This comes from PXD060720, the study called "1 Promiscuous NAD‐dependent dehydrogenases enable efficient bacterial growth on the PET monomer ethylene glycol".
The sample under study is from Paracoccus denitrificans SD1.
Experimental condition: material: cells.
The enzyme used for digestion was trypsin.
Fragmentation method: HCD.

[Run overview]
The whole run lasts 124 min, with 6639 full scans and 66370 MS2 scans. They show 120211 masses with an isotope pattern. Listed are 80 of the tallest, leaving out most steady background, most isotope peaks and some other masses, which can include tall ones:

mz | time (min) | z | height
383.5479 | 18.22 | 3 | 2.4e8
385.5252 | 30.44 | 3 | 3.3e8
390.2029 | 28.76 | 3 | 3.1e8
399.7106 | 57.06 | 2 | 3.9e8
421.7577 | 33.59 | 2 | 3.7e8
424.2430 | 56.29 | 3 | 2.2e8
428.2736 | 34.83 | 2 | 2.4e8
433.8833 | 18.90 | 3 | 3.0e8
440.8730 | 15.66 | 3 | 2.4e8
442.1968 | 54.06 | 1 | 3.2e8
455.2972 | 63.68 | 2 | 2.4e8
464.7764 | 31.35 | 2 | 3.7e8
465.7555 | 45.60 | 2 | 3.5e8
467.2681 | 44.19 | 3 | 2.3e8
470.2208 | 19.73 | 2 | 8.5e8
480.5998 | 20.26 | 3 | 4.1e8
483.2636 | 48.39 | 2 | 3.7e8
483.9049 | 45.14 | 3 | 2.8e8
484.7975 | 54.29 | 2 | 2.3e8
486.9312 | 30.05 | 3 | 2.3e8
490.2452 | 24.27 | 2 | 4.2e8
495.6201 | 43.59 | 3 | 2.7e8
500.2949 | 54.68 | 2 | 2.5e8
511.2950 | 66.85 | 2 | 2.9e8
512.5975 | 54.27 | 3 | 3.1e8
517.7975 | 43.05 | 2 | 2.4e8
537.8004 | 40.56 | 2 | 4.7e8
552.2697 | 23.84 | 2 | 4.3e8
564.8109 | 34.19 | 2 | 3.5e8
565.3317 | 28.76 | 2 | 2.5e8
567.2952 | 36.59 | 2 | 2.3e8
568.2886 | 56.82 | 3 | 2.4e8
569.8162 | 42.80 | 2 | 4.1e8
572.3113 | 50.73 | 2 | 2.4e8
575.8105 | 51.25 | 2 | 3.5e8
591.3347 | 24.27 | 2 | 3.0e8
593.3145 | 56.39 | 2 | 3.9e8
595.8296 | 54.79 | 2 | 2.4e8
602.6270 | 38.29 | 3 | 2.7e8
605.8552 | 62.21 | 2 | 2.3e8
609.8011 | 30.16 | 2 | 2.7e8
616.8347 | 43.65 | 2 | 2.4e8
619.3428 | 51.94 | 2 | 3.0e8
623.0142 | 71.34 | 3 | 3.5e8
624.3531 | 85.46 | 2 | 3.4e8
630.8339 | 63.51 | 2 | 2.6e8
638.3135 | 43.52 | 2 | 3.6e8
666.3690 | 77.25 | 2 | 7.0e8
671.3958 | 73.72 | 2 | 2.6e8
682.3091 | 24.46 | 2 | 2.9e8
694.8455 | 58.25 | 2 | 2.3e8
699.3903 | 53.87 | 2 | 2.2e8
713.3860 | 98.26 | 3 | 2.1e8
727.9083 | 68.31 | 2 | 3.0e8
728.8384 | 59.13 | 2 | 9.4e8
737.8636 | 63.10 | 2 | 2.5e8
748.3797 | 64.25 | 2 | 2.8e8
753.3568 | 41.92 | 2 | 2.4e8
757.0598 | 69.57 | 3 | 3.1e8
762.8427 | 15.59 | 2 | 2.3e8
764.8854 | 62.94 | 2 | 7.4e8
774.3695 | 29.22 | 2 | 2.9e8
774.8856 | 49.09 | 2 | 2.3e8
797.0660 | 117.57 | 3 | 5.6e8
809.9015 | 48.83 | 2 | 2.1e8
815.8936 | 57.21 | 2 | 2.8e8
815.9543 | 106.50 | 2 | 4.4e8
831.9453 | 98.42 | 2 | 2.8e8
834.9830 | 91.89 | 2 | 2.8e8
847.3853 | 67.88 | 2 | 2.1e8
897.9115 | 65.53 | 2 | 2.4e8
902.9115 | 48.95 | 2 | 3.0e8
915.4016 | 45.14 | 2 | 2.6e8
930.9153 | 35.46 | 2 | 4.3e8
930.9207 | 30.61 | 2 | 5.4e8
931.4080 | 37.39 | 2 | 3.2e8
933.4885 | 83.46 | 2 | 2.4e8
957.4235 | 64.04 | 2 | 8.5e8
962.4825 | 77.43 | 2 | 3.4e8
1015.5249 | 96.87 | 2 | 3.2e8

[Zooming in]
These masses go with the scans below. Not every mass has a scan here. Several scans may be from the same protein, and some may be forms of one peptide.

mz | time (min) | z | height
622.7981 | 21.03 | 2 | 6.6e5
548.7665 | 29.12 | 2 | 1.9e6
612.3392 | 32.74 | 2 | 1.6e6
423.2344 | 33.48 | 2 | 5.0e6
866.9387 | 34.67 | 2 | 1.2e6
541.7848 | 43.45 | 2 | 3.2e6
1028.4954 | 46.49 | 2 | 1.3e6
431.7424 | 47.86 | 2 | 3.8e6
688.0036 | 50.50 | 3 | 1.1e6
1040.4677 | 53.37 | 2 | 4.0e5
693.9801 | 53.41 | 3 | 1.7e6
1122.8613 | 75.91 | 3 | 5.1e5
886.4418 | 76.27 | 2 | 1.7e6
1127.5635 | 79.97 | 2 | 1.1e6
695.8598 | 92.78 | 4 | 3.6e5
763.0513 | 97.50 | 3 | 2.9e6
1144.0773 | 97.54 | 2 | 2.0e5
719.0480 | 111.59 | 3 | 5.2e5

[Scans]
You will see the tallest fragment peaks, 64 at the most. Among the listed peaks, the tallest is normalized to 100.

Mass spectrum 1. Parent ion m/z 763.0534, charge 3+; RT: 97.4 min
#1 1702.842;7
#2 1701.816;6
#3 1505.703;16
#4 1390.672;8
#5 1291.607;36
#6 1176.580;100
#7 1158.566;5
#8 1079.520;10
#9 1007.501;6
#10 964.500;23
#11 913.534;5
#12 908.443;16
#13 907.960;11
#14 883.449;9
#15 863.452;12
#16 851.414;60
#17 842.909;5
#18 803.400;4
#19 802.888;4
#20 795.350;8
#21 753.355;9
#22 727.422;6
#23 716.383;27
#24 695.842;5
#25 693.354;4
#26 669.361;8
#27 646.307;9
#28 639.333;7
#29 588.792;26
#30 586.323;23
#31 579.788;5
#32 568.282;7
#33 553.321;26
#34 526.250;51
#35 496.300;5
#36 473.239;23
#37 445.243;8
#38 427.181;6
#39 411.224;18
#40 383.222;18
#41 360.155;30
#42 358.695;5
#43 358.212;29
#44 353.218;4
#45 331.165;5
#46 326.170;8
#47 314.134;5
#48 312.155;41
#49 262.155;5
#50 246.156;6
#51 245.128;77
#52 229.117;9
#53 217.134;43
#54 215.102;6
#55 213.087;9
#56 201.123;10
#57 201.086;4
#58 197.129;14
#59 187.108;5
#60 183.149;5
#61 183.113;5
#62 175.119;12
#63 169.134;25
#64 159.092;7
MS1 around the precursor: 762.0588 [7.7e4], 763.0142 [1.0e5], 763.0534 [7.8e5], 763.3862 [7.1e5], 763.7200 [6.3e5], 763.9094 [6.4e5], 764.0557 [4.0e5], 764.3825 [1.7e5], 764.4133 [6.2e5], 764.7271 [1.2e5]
Fragment ions:
m/z 175.119: y1 +R
m/z 246.156: y2 +A
m/z 496.300: y4 +LH
m/z 553.321: y5 +G
m/z 716.383: y6 +Y
m/z 358.695: y6++
m/z 863.452: y7 +F
m/z 964.500: y8 +T
m/z 1079.520: y9 +D
m/z 1176.580: y10 +P
m/z 588.792: y10++
m/z 1291.607: y11 +D
m/z 646.307: y11++
m/z 1390.672: y12 +V
m/z 695.842: y12++
m/z 1505.703: y13 +D
m/z 753.355: y13++
m/z 802.888: y14++ +V
m/z 1701.816: y15 +P
m/z 851.414: y15++
m/z 907.960: y16++ +L
m/z 229.117: b2 +ID
m/z 326.170: b3 +P
m/z 473.239: b4 +F
m/z 586.323: b5 +L
m/z 1158.566: y10-H2O
m/z 579.788: y10-H2O++
m/z 842.909: y15-NH3++
m/z 201.123: a2
m/z 445.243: a4
m/z 169.134: internal PV-CO
m/z 187.108: internal VD-CO
m/z 197.129: internal PV
m/z 213.087: internal DP
m/z 215.102: internal VD
m/z 217.134: internal PF-CO
m/z 245.128: internal PF
m/z 312.155: internal PVD
m/z 314.134: internal PDT
m/z 358.212: internal PFL
m/z 360.155: internal DPF
m/z 411.224: internal PVDV
m/z 427.181: internal DVDP
m/z 526.250: internal PVDVD
m/z 669.361: internal PFLPVD
Interpretation: IDPFLPVDVDPDTFYGLHAR
Probability correct: 99%
From: TonB-dependent siderophore receptor (Pden_4373, A1BA93)

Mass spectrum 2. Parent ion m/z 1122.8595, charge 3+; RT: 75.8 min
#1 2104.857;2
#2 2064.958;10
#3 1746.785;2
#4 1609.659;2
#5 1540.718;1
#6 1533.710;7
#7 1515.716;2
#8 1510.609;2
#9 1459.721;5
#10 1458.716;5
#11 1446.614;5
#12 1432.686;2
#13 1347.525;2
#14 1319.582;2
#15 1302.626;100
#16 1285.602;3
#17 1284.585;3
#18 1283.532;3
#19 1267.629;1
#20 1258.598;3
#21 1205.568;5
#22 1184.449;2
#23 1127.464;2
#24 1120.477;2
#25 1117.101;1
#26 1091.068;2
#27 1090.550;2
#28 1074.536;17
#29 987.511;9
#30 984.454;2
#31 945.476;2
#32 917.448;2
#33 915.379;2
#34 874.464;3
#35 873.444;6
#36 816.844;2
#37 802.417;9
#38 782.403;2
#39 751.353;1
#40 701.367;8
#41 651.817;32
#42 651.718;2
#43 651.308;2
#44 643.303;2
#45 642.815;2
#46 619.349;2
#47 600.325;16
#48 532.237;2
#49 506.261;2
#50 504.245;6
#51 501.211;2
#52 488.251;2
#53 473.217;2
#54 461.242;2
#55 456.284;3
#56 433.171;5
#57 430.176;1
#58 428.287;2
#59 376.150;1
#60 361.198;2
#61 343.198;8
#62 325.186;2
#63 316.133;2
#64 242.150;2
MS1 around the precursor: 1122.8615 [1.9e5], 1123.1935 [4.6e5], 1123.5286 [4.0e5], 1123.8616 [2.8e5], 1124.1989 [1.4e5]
Fragment ions:
m/z 361.198: y2 +WR
m/z 600.325: y5 +PAA
m/z 701.367: y6 +T
m/z 802.417: y7 +T
m/z 873.444: y8 +A
m/z 987.511: y9 +N
m/z 1074.536: y10 +S
m/z 1205.568: y11 +M
m/z 1302.626: y12 +P
m/z 651.817: y12++
m/z 1458.716: y14 +GV
m/z 917.448: y17++ +PDY
m/z 343.198: b4
m/z 456.284: b5 +L
m/z 619.349: b6 +Y
m/z 782.403: b7 +Y
m/z 945.476: b8 +Y
m/z 1432.686: b12
m/z 1533.710: b13 +T
m/z 2064.958: b18
m/z 1285.602: y12-NH3
m/z 642.815: y12-H2O++
m/z 643.303: y12-NH3++
m/z 1284.585: y23-NH3++
m/z 325.186: b4-H2O
m/z 1515.716: b13-H2O
m/z 428.287: a5
m/z 242.150: internal AGL
m/z 316.133: internal PMS
m/z 376.150: internal PDY
m/z 430.176: internal PMSN
m/z 433.171: internal PDYG
m/z 501.211: internal PMSNA
m/z 532.237: internal PDYGV
m/z 1459.721: y14 M+1
Interpretation: ITAGLYYYKDEDTPDYGVPMSNATTPAAWR
Probability correct: 99%
From: TonB-dependent siderophore receptor (Pden_4373, A1BA93)

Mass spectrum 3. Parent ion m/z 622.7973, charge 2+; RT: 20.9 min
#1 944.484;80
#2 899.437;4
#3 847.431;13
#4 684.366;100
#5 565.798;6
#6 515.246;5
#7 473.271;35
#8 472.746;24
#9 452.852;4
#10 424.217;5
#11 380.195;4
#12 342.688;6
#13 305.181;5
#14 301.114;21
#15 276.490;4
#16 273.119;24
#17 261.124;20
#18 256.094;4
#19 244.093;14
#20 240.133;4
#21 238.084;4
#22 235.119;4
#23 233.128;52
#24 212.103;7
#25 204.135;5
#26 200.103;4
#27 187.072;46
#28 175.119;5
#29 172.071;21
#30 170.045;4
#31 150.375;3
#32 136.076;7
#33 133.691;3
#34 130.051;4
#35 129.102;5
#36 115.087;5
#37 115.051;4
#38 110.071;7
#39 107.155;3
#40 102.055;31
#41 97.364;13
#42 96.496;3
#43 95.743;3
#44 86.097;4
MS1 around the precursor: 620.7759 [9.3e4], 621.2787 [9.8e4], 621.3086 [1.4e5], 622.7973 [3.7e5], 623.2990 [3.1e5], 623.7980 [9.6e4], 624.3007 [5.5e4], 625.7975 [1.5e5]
Fragment ions:
m/z 204.135: y2 +GK
m/z 305.181: y3 +T
m/z 473.271: y5 +PA
m/z 684.366: y7 +PN
m/z 342.688: y7++
m/z 847.431: y8 +Y
m/z 424.217: y8++
m/z 944.484: y9 +P
m/z 472.746: y9++
m/z 115.051: b2 +GG
m/z 172.071: b3 +G
m/z 301.114: b4 +E
m/z 129.102: y1-H2O
m/z 273.119: a4
m/z 187.072: internal GE
m/z 212.103: internal PN
m/z 233.128: internal PY-CO
m/z 244.093: internal GGE
m/z 261.124: internal PY
m/z 380.195: internal PNPA
m/z 102.055: imm(E)
m/z 136.076: imm(Y)
Interpretation: GGGEPYPNPATGK
Probability correct: 99%
From: TonB-dependent siderophore receptor (Pden_4373, A1BA93)

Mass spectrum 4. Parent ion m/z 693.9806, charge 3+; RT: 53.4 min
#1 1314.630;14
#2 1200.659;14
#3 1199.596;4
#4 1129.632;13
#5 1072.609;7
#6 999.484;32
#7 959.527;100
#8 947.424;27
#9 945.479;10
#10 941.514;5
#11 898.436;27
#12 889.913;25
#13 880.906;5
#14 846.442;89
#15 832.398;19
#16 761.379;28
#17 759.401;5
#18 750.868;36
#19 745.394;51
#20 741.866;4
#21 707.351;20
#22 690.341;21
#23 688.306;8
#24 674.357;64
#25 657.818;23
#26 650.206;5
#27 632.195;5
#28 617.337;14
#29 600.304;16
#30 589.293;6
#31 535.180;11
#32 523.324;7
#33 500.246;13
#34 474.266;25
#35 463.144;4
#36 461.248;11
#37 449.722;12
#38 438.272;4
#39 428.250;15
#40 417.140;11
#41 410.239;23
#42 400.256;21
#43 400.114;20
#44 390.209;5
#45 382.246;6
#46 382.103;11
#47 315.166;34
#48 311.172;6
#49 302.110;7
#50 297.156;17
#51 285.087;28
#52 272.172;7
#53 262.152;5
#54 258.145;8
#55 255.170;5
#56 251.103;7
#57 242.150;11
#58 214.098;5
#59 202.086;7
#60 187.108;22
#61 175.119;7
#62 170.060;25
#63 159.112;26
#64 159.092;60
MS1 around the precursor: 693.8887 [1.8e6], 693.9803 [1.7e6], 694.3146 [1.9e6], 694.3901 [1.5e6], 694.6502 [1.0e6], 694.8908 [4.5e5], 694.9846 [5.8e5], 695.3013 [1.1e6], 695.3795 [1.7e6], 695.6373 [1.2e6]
Fragment ions:
m/z 175.119: y1 +R
m/z 272.172: y2 +P
m/z 474.266: y4 +TT
m/z 589.293: y5 +D
m/z 690.341: y6 +T
m/z 761.379: y7 +A
m/z 898.436: y8 +H
m/z 449.722: y8++
m/z 999.484: y9 +T
m/z 500.246: y9++
m/z 1199.596: y11 +SI
m/z 600.304: y11++
m/z 1314.630: y12 +D
m/z 657.818: y12++
m/z 707.351: y13++ +V
m/z 750.868: y14++ +S
m/z 832.398: y15++ +Y
m/z 889.913: y16++ +D
m/z 947.424: y17++ +D
m/z 302.110: b2 +WD
m/z 417.140: b3 +D
m/z 741.866: y14-H2O++
m/z 880.906: y16-H2O++
m/z 688.306: parent-NH3+++
m/z 159.092: imm(W)
Interpretation: WDDYSVDSITHATDTTPR
Probability correct: 99%
From: TonB-dependent siderophore receptor (Pden_4373, A1BA93)
Another precursor seems to contribute: SVAGILTAGGVAQSR [z=2] - b2 187.108, b3 258.145, y2 262.152, b4 315.166, y3 390.209, b5 428.250, y4 461.248, y6 617.337, y7 674.357, y8 745.394, y9 846.442, y10 959.527, y11 1072.609, y12 1129.632

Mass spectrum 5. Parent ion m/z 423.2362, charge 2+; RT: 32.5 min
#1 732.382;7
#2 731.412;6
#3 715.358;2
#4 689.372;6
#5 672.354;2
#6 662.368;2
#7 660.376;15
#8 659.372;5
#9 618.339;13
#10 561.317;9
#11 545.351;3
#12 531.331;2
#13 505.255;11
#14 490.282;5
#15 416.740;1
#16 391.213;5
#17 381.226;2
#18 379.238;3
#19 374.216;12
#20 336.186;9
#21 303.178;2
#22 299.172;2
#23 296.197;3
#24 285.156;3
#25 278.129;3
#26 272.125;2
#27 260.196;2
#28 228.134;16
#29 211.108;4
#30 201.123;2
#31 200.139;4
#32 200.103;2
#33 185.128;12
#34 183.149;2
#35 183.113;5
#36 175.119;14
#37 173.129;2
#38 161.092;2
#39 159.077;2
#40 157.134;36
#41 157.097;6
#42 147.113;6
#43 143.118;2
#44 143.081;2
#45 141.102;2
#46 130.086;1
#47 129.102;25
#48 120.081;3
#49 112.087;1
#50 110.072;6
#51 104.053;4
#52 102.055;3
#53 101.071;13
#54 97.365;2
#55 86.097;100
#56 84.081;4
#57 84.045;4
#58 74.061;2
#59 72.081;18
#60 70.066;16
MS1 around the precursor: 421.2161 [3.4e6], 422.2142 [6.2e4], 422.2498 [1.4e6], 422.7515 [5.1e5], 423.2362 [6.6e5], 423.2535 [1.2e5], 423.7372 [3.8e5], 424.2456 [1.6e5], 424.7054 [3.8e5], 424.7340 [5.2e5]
Fragment ions:
m/z 175.119: y1 +R
m/z 303.178: y2 +Q
m/z 374.216: y3 +A
m/z 505.255: y4 +M
m/z 618.339: y5 +L
m/z 732.382: y6 +N
m/z 228.134: b2 +LN
m/z 715.358: y6-NH3
m/z 211.108: b2-NH3
m/z 200.139: a2
m/z 200.103: internal AQ
m/z 84.045: imm(Q-NH3)
m/z 86.097: imm(L/I)
m/z 101.071: imm(Q)
m/z 104.053: imm(M)
m/z 112.087: imm(R-NH3)
Interpretation: LNLMAQR
Probability correct: 99%
From: TonB-dependent siderophore receptor (Pden_4373, A1BA93)

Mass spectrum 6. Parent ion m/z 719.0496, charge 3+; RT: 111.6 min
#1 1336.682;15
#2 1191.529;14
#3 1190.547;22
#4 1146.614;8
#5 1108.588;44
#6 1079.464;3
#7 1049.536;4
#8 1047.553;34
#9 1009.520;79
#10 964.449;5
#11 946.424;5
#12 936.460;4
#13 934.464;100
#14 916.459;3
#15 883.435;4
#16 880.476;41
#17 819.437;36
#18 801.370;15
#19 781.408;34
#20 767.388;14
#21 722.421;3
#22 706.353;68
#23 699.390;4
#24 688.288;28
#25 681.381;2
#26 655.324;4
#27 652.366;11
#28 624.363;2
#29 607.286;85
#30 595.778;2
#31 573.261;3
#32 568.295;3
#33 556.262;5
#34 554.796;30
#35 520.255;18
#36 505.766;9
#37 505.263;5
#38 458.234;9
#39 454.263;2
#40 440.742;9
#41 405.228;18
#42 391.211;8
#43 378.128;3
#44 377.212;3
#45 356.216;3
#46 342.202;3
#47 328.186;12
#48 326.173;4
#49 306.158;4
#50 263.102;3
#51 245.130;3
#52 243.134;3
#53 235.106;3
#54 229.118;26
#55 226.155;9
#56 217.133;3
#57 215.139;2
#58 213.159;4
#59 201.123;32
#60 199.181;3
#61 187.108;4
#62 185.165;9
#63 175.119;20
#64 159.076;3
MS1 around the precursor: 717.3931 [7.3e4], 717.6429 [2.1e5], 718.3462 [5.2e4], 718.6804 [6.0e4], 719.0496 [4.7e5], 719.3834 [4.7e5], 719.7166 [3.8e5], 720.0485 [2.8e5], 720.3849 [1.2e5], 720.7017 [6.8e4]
Fragment ions:
m/z 175.119: y1 +R
m/z 306.158: y2 +M
m/z 405.228: y3 +V
m/z 520.255: y4 +D
m/z 607.286: y5 +S
m/z 706.353: y6 +V
m/z 819.437: y7 +L
m/z 934.464: y8 +D
m/z 1047.553: y9 +I
m/z 1146.614: y10 +V
m/z 229.118: b2 +DL
m/z 326.173: b3 +P
m/z 454.263: b4 +K
m/z 652.366: b6 +PT
m/z 767.388: b7 +D
m/z 880.476: b8 +L
m/z 440.742: b8++
m/z 1009.520: b9 +E
m/z 505.263: b9++
m/z 1108.588: b10 +V
m/z 554.796: b10++
m/z 1336.682: b12 +ID
m/z 916.459: y8-H2O
m/z 201.123: a2
m/z 185.165: internal VI-CO
m/z 187.108: internal VS
m/z 213.159: internal VI
m/z 215.139: internal LE-CO
m/z 226.155: internal PK
m/z 243.134: internal LE
m/z 328.186: internal VID
m/z 342.202: internal LEV
m/z 556.262: internal PTDLE
Interpretation: DLPKPTDLEVIDLVSDVMR
Probability correct: 99%
From: Antitoxin SocA-like Panacea domain-containing protein (Pden_0451, A1AZ71)

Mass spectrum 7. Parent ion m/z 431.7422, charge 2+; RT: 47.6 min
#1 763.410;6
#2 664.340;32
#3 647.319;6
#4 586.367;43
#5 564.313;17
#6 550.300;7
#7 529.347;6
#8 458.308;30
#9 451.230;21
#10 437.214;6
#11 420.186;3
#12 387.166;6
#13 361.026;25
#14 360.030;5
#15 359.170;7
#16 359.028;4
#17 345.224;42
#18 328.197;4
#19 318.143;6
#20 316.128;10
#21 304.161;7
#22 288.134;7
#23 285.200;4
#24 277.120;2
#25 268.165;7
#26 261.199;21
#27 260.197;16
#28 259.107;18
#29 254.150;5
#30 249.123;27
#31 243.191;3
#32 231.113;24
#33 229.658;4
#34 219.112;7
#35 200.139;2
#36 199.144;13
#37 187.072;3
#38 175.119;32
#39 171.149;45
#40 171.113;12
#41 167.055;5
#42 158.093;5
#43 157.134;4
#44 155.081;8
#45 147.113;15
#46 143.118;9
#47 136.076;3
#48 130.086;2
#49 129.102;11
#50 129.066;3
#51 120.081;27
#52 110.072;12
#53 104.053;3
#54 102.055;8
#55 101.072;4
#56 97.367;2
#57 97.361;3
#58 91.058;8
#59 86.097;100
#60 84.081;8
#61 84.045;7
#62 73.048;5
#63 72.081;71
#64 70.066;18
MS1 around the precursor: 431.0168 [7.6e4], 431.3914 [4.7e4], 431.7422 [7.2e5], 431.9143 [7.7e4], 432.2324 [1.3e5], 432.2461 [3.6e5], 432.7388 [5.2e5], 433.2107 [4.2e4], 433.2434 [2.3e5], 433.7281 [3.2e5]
Fragment ions:
m/z 175.119: y1 +R
m/z 345.224: y3 +GL
m/z 458.308: y4 +I
m/z 229.658: y4++
m/z 529.347: y5 +A
m/z 586.367: y6 +G
m/z 277.120: b2 +EF
m/z 158.093: y1-NH3
m/z 328.197: y3-NH3
m/z 259.107: b2-H2O
m/z 316.128: b3-H2O
m/z 387.166: b4-H2O
m/z 102.055: a1
m/z 249.123: a2
m/z 101.072: internal GA-CO
m/z 129.066: internal GA
m/z 143.118: internal IG-CO
m/z 171.113: internal IG
m/z 84.045: imm(E-H2O)
m/z 86.097: imm(L/I)
m/z 120.081: imm(F)
Interpretation: EFGAIGLR
Probability correct: 99%
From: TonB-dependent siderophore receptor (Pden_4373, A1BA93)
Another precursor seems to contribute: VVNLFDR [z=2] - b2 199.144, y3 437.214, y4 550.300, y5 664.340, y6 763.410

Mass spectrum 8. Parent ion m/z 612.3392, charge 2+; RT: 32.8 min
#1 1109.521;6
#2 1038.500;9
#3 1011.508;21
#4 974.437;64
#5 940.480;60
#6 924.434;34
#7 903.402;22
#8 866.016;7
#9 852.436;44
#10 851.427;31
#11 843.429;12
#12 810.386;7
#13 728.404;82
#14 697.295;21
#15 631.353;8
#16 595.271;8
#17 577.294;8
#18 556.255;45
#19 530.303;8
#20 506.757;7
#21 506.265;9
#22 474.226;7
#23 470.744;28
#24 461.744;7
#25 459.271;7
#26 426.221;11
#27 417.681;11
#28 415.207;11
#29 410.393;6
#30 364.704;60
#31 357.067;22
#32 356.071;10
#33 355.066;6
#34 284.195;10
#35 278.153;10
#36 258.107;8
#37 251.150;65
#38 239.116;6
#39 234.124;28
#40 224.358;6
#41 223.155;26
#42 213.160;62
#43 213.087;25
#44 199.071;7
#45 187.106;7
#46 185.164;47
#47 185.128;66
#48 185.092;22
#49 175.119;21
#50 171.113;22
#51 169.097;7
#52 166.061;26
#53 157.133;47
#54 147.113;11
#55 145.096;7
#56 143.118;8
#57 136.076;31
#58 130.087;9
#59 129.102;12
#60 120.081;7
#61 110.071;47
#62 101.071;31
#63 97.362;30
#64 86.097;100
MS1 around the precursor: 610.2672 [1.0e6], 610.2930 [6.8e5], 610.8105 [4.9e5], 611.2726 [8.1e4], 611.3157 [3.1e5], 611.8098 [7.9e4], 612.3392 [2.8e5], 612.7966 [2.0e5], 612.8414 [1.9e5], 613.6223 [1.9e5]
Fragment ions:
m/z 175.119: y1 +R
m/z 459.271: y5
m/z 530.303: y6 +A
m/z 631.353: y7 +T
m/z 728.404: y8 +P
m/z 364.704: y8++
m/z 843.429: y9 +D
m/z 940.480: y10 +P
m/z 470.744: y10++
m/z 1011.508: y11 +A
m/z 506.265: y11++
m/z 213.160: b2 +VL
m/z 284.195: b3 +A
m/z 461.744: y10-H2O++
m/z 185.164: a2
m/z 86.097: imm(L/I)
Interpretation: VLAPDPTAAAAAR
Probability correct: 99%
From: 3-deoxy-D-manno-octulosonic-acid transferase-like protein (Pden_2093, A1B3U1)

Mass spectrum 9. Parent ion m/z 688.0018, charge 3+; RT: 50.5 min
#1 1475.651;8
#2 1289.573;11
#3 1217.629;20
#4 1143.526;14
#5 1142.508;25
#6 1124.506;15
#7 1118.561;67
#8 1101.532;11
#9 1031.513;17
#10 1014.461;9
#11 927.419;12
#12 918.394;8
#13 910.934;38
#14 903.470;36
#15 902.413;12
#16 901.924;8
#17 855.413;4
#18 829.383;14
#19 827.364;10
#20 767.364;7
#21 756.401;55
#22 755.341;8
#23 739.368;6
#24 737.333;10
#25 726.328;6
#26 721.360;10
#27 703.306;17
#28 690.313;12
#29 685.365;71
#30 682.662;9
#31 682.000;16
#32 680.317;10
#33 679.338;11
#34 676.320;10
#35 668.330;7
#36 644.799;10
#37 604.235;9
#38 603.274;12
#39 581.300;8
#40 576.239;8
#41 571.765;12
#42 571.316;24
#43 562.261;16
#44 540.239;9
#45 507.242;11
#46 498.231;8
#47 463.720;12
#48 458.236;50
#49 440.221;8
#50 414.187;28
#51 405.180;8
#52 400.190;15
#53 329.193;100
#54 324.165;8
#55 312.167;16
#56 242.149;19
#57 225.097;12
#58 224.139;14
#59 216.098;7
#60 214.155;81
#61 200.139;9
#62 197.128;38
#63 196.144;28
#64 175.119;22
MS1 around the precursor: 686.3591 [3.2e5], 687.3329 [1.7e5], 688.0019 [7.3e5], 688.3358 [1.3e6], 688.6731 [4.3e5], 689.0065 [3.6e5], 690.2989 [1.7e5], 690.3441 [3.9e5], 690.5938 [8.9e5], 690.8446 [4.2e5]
Fragment ions:
m/z 175.119: y1 +R
m/z 329.193: y3 +PG
m/z 458.236: y4 +E
m/z 571.316: y5 +I
m/z 685.365: y6 +N
m/z 756.401: y7 +A
m/z 903.470: y8 +F
m/z 1031.513: y9 +Q
m/z 1118.561: y10 +S
m/z 1217.629: y11 +V
m/z 721.360: y13++ +SH
m/z 910.934: y16++ +YTD
m/z 242.149: b2 +QI
m/z 312.167: y3-NH3
m/z 440.221: y4-H2O
m/z 668.330: y6-NH3
m/z 739.368: y7-NH3
m/z 1101.532: y10-NH3
m/z 901.924: y16-H2O++
m/z 902.413: y16-NH3++
m/z 224.139: b2-H2O
m/z 603.274: b5-H2O
m/z 690.313: b6-H2O
m/z 827.364: b7-H2O
m/z 414.187: b7-H2O++
m/z 927.419: b8-NH3
m/z 463.720: b8-H2O++
m/z 1014.461: b9-NH3
m/z 507.242: b9-H2O++
m/z 1142.508: b10-NH3
m/z 571.765: b10-NH3++
m/z 1289.573: b11-NH3
m/z 644.799: b11-H2O++
m/z 680.317: b12-H2O++
m/z 737.333: b13-H2O++
m/z 214.155: a2
m/z 682.000: parent-H2O+++
m/z 216.098: internal SQ
m/z 225.097: internal SH
m/z 324.165: internal SHV
Interpretation: QIYTDSHVSQFANIEPGR
Probability correct: 99%
From: TonB-dependent siderophore receptor (Pden_4373, A1BA93)

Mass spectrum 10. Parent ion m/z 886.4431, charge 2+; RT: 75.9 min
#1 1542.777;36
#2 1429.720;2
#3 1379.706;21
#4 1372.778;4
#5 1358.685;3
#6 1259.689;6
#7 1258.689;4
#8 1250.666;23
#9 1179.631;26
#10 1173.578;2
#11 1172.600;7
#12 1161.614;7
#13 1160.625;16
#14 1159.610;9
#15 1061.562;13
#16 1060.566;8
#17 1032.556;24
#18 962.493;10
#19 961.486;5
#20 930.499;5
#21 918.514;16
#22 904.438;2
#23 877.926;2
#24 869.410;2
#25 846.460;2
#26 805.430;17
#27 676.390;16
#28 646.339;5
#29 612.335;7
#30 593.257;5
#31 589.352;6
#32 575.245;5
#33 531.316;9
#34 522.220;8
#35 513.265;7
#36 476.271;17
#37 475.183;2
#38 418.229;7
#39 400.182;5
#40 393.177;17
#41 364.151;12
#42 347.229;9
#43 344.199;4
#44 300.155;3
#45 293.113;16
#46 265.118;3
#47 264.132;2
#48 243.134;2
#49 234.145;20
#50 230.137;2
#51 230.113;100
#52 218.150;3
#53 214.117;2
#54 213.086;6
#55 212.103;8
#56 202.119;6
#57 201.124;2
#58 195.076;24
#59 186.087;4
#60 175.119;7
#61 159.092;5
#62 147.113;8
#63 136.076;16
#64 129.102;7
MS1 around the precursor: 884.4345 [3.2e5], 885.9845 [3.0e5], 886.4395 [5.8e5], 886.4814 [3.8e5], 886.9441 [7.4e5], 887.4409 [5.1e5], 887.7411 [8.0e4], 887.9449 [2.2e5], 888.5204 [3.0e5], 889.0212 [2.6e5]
Fragment ions:
m/z 147.113: y1 +K
m/z 234.145: y2 +S
m/z 347.229: y3 +I
m/z 476.271: y4 +E
m/z 589.352: y5 +I
m/z 676.390: y6 +S
m/z 805.430: y7 +E
m/z 918.514: y8 +L
m/z 1032.556: y9 +N
m/z 1179.631: y10 +F
m/z 1250.666: y11 +A
m/z 1379.706: y12 +E
m/z 1542.777: y13 +Y
m/z 230.113: b2 +TQ
m/z 393.177: b3 +Y
m/z 522.220: b4 +E
m/z 593.257: b5 +A
m/z 129.102: y1-H2O
m/z 1161.614: y10-H2O
m/z 212.103: b2-H2O
m/z 213.086: b2-NH3
m/z 575.245: b5-H2O
m/z 202.119: a2
m/z 877.926: parent-NH3++
m/z 201.124: internal SI
m/z 243.134: internal LE
m/z 265.118: internal YE-CO
m/z 293.113: internal YE
m/z 364.151: internal YEA
m/z 136.076: imm(Y)
Interpretation: TQYEAFNLESIEISK
Probability correct: 99%
From: TonB-dependent siderophore receptor (Pden_4373, A1BA93)

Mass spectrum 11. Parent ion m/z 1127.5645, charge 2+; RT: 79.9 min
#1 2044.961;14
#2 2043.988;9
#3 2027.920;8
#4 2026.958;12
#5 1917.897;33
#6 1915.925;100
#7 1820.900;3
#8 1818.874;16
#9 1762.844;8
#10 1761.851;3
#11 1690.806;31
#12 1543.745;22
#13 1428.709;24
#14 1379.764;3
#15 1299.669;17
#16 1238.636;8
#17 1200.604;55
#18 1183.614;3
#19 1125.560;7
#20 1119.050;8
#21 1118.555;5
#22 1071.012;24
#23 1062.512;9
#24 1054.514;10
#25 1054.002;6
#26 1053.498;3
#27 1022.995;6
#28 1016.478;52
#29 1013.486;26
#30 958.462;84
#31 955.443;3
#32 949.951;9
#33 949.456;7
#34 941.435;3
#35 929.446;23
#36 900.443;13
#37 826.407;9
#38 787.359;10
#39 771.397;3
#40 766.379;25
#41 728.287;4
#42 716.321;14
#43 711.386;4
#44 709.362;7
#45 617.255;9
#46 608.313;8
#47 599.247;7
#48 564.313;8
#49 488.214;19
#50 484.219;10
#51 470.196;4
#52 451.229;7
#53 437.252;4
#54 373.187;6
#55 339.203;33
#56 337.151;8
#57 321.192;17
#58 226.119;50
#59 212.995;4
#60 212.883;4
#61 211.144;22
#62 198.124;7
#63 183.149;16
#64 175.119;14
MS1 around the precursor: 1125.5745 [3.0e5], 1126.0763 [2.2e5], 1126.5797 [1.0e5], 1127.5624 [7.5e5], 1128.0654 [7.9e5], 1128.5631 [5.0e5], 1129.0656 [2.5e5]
Fragment ions:
m/z 175.119: y1 +R
m/z 437.252: y3 +YV
m/z 608.313: y5 +GN
m/z 709.362: y6 +T
m/z 766.379: y7 +G
m/z 929.446: y8 +Y
m/z 1016.478: y9 +S
m/z 1200.604: y11 +AL
m/z 1299.669: y12 +V
m/z 1428.709: y13 +E
m/z 1543.745: y14 +D
m/z 1690.806: y15 +F
m/z 1761.851: y16 +A
m/z 1818.874: y17 +G
m/z 1915.925: y18 +P
m/z 958.462: y18++
m/z 2043.988: y19 +Q
m/z 1071.012: y20++ +P
m/z 211.144: b2 +IP
m/z 339.203: b3 +Q
m/z 564.313: b6 +PGA
m/z 711.386: b7 +F
m/z 826.407: b8 +D
m/z 955.443: b9 +E
m/z 1054.514: b10 +V
m/z 1125.560: b11 +A
m/z 1238.636: b12 +L
m/z 949.456: y18-H2O++
m/z 949.951: y18-NH3++
m/z 2026.958: y19-NH3
m/z 1013.486: y19-H2O++
m/z 1062.512: y20-NH3++
m/z 321.192: b3-H2O
m/z 183.149: a2
m/z 1118.555: parent-H2O++
m/z 1119.050: parent-NH3++
m/z 198.124: internal PQ-CO
m/z 226.119: internal PQ
m/z 373.187: internal PGAF
m/z 451.229: internal PQPGA
m/z 488.214: internal PGAFD
m/z 617.255: internal PGAFDE
Interpretation: IPQPGAFDEVALSYGTGNYVR
Probability correct: 99%
From: TonB-dependent siderophore receptor (Pden_4373, A1BA93)

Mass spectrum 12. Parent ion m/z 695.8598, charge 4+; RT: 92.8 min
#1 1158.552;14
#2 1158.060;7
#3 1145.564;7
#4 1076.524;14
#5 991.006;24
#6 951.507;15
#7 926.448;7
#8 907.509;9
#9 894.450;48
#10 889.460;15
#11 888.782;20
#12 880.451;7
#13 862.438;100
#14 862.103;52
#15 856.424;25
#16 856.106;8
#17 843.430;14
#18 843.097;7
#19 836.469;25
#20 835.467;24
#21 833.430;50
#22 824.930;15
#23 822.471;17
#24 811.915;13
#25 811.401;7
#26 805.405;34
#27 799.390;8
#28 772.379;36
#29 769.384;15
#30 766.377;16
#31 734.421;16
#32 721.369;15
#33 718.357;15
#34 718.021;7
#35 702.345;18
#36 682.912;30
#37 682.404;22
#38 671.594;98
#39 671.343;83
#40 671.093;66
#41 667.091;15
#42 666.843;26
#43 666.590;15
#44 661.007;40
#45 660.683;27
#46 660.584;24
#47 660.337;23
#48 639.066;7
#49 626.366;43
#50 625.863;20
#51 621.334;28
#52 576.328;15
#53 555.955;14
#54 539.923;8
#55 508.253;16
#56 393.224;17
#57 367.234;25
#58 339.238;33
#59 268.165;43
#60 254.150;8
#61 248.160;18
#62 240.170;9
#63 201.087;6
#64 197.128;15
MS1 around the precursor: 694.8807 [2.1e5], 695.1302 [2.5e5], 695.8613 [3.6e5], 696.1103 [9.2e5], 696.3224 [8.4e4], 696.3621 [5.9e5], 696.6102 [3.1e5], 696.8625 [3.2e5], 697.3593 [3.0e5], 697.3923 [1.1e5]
Fragment ions: none made
Interpretation: unidentified
A peptide near this m/z would explain some peaks: KAERPVIVSGGGVIYSGAEATLLDFAR [z=4] - y3 393.224, y4 508.253, y5 621.334, y6 734.421, y7 835.467

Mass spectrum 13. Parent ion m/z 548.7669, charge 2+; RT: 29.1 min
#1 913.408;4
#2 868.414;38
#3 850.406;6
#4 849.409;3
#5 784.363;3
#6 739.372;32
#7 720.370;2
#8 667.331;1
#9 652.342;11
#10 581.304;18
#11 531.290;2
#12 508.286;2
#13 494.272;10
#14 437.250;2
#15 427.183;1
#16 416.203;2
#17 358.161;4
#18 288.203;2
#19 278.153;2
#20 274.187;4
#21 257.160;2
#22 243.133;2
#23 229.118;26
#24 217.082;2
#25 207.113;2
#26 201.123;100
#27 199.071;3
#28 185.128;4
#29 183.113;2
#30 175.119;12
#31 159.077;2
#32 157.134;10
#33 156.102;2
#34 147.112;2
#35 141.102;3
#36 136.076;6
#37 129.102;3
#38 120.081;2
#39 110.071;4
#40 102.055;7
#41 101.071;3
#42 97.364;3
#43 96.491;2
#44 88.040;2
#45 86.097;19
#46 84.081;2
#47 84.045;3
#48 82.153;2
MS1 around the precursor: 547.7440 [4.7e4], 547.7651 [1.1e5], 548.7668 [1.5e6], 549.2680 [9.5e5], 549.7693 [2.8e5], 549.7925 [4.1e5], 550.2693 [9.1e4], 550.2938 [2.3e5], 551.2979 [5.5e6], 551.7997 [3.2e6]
Fragment ions:
m/z 175.119: y1 +R
m/z 274.187: y2 +V
m/z 437.250: y3 +Y
m/z 494.272: y4 +G
m/z 581.304: y5 +S
m/z 652.342: y6 +A
m/z 739.372: y7 +S
m/z 868.414: y8 +E
m/z 229.118: b2 +DI
m/z 358.161: b3 +E
m/z 257.160: y2-NH3
m/z 850.406: y8-H2O
m/z 427.183: b4-H2O
m/z 88.040: a1
m/z 201.123: a2
m/z 159.077: internal SA
m/z 199.071: internal ES-H2O
m/z 217.082: internal ES
m/z 243.133: internal IE
m/z 84.045: imm(E-H2O)
m/z 86.097: imm(L/I)
m/z 102.055: imm(E)
m/z 136.076: imm(Y)
Interpretation: DIESASGYVR
Probability correct: 99%
From: TonB-dependent siderophore receptor (Pden_4373, A1BA93)

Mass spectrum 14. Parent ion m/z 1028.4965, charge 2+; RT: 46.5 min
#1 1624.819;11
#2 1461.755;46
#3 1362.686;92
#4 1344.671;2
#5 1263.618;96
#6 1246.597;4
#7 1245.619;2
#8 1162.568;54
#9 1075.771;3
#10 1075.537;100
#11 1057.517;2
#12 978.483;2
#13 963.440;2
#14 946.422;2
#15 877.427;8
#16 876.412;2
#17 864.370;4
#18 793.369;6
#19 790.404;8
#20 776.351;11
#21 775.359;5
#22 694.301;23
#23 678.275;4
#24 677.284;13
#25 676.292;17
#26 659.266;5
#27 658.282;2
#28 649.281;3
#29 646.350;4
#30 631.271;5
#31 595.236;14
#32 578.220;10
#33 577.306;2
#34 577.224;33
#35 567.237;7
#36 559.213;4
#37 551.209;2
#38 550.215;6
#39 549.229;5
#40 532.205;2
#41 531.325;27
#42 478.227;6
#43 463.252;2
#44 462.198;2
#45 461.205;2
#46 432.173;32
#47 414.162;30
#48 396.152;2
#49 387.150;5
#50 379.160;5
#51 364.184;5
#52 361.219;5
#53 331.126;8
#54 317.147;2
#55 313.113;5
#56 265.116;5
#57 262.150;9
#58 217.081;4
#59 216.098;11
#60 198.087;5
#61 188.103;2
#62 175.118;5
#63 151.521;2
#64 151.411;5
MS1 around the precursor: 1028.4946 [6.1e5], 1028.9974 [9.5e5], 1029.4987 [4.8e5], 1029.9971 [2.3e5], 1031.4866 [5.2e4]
Fragment ions:
m/z 175.118: y1 +R
m/z 262.150: y2 +S
m/z 361.219: y3 +V
m/z 531.325: y5 +GL
m/z 646.350: y6 +D
m/z 790.404: y8 +GS
m/z 877.427: y9 +S
m/z 978.483: y10 +T
m/z 1075.537: y11 +P
m/z 1162.568: y12 +S
m/z 1263.618: y13 +T
m/z 1362.686: y14 +V
m/z 1461.755: y15 +V
m/z 1624.819: y16 +Y
m/z 217.081: b2 +DT
m/z 331.126: b3 +N
m/z 432.173: b4 +T
m/z 595.236: b5 +Y
m/z 694.301: b6 +V
m/z 793.369: b7 +V
m/z 1057.517: y11-H2O
m/z 1245.619: y13-H2O
m/z 1246.597: y13-NH3
m/z 1344.671: y14-H2O
m/z 313.113: b3-H2O
m/z 414.162: b4-H2O
m/z 577.224: b5-H2O
m/z 676.292: b6-H2O
m/z 677.284: b6-NH3
m/z 775.359: b7-H2O
m/z 776.351: b7-NH3
m/z 876.412: b8-H2O
m/z 963.440: b9-H2O
m/z 567.237: a5
m/z 188.103: internal TN-CO
m/z 198.087: internal TN-H2O
m/z 216.098: internal TN
m/z 265.116: internal TY
m/z 317.147: internal TNT
m/z 364.184: internal TYV
m/z 379.160: internal NTY
m/z 463.252: internal TYVV
m/z 478.227: internal NTYV
Interpretation: DTNTYVVTSPTSGSDGLVSR
Probability correct: 99%
From: TonB-dependent siderophore receptor (Pden_4373, A1BA93)

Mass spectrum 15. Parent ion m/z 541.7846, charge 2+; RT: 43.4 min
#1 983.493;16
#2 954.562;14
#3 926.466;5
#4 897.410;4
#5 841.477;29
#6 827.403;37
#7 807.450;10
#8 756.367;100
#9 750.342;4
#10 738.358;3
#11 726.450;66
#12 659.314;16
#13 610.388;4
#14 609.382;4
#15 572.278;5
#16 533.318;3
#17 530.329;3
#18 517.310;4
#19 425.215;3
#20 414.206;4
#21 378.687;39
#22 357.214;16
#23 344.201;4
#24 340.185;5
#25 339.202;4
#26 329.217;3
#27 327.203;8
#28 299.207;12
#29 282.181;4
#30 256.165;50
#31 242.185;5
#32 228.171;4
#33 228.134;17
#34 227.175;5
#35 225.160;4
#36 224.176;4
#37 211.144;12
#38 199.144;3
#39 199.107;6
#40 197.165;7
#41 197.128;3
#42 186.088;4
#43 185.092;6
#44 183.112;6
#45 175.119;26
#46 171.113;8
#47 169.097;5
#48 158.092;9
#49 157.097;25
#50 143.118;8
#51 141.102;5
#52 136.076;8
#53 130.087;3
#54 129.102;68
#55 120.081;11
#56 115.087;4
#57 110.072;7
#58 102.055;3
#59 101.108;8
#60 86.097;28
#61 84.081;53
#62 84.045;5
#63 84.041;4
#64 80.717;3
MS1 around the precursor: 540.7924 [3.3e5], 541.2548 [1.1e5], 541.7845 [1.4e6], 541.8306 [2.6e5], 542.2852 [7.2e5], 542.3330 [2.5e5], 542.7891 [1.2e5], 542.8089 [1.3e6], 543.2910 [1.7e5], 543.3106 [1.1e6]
Fragment ions:
m/z 175.119: y1 +R
m/z 425.215: y3 +SY
m/z 572.278: y4 +F
m/z 659.314: y5 +S
m/z 756.367: y6 +P
m/z 378.687: y6++
m/z 827.403: y7 +A
m/z 414.206: y7++
m/z 926.466: y8 +V
m/z 983.493: y9 +G
m/z 157.097: b2 +VG
m/z 256.165: b3 +V
m/z 327.203: b4 +A
m/z 158.092: y1-NH3
m/z 738.358: y6-H2O
m/z 129.102: a2
m/z 228.171: a3
m/z 299.207: a4
m/z 141.102: internal AP-CO
m/z 143.118: internal VA-CO
m/z 169.097: internal AP
m/z 171.113: internal VA
m/z 185.092: internal PS
m/z 228.134: internal GVA
m/z 120.081: imm(F)
m/z 136.076: imm(Y)
Interpretation: VGVAPSFSYR
Probability correct: 99%
From: TonB-dependent siderophore receptor (Pden_4373, A1BA93)
Another precursor seems to contribute: KLDPVLLER [z=2] - b2 242.185, b3 357.214, y4 530.329, y6 726.450, y7 841.477, y8 954.562

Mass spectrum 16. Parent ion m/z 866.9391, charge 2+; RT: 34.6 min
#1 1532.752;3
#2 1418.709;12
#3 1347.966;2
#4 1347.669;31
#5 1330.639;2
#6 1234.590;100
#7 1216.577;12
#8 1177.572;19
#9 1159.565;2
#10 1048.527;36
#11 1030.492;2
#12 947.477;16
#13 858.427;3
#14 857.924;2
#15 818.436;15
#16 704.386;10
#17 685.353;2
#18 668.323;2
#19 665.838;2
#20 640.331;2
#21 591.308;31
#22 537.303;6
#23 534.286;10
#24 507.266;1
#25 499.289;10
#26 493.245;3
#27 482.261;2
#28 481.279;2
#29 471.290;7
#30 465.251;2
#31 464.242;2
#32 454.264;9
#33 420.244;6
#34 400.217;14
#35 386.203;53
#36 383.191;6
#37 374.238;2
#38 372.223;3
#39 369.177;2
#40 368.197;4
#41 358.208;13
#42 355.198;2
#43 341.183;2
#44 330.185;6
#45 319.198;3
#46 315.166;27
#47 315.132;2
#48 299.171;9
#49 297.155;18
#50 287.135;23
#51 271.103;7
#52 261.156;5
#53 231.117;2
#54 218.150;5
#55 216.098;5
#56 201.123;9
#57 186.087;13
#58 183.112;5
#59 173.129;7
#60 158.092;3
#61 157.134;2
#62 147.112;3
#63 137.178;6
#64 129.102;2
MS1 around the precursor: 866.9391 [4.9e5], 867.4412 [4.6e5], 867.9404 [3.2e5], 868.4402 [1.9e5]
Fragment ions:
m/z 147.112: y1 +K
m/z 218.150: y2 +A
m/z 319.198: y3 +T
m/z 420.244: y4 +T
m/z 534.286: y5 +N
m/z 591.308: y6 +G
m/z 704.386: y7 +I
m/z 818.436: y8 +N
m/z 947.477: y9 +E
m/z 1048.527: y10 +T
m/z 1177.572: y11 +E
m/z 1234.590: y12 +G
m/z 1347.669: y13 +L
m/z 1418.709: y14 +A
m/z 1532.752: y15 +N
m/z 201.123: b2 +VT
m/z 315.166: b3 +N
m/z 386.203: b4 +A
m/z 499.289: b5 +L
m/z 685.353: b7 +GE
m/z 129.102: y1-H2O
m/z 1159.565: y11-H2O
m/z 1216.577: y12-H2O
m/z 1330.639: y13-NH3
m/z 183.112: b2-H2O
m/z 297.155: b3-H2O
m/z 369.177: b4-NH3
m/z 481.279: b5-H2O
m/z 482.261: b5-NH3
m/z 668.323: b7-NH3
m/z 173.129: a2
m/z 358.208: a4
m/z 471.290: a5
m/z 858.427: parent-NH3++
m/z 158.092: internal NA-CO
m/z 186.087: internal NA
m/z 216.098: internal TN
m/z 287.135: internal TNA
m/z 299.171: internal NAL
m/z 400.217: internal TNAL
Interpretation: VTNALGETENIGNTTAK
Probability correct: 99%
From: TonB-dependent siderophore receptor (Pden_4373, A1BA93)

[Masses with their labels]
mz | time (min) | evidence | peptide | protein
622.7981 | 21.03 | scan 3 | GGGEPYPNPATGK | TonB-dependent siderophore receptor (A1BA93)
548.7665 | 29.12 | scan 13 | DIESASGYVR | TonB-dependent siderophore receptor (A1BA93)
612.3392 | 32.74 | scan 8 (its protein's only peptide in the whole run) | VLAPDPTAAAAAR | 3-deoxy-D-manno-octulosonic-acid transferase-like protein (A1B3U1) (rests on one peptide)
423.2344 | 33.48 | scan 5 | LNLMAQR | TonB-dependent siderophore receptor (A1BA93)
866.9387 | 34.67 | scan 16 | VTNALGETENIGNTTAK | TonB-dependent siderophore receptor (A1BA93)
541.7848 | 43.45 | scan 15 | VGVAPSFSYR | TonB-dependent siderophore receptor (A1BA93)
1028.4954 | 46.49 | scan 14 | DTNTYVVTSPTSGSDGLVSR | TonB-dependent siderophore receptor (A1BA93)
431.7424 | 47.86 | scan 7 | EFGAIGLR | TonB-dependent siderophore receptor (A1BA93)
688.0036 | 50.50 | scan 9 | QIYTDSHVSQFANIEPGR | TonB-dependent siderophore receptor (A1BA93)
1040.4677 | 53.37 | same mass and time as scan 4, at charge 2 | WDDYSVDSITHATDTTPR | TonB-dependent siderophore receptor (A1BA93)
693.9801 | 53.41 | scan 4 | WDDYSVDSITHATDTTPR | TonB-dependent siderophore receptor (A1BA93)
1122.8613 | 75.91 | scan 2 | ITAGLYYYKDEDTPDYGVPMSNATTPAAWR | TonB-dependent siderophore receptor (A1BA93)
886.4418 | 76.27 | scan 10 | TQYEAFNLESIEISK | TonB-dependent siderophore receptor (A1BA93)
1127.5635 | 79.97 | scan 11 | IPQPGAFDEVALSYGTGNYVR | TonB-dependent siderophore receptor (A1BA93)
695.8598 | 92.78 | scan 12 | unlabelled | -
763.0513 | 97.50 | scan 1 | IDPFLPVDVDPDTFYGLHAR | TonB-dependent siderophore receptor (A1BA93)
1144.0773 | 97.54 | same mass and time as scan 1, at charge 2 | IDPFLPVDVDPDTFYGLHAR | TonB-dependent siderophore receptor (A1BA93)
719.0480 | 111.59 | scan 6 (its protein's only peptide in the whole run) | DLPKPTDLEVIDLVSDVMR | Antitoxin SocA-like Panacea domain-containing protein (A1AZ71) (rests on one peptide)

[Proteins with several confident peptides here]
- Scans 1, 2, 3, 4, 5, 7, 9, 10, 11, 13, 14, 15 and 16: 13 peptides of TonB-dependent siderophore receptor (Pden_4373, A1BA93). These scans cover residues 146-160, 182-202, 210-224, 239-248, 255-284, 291-310, 314-323, 343-362, 471-488, 580-596, 633-645 and 724-741 of its 751 residues.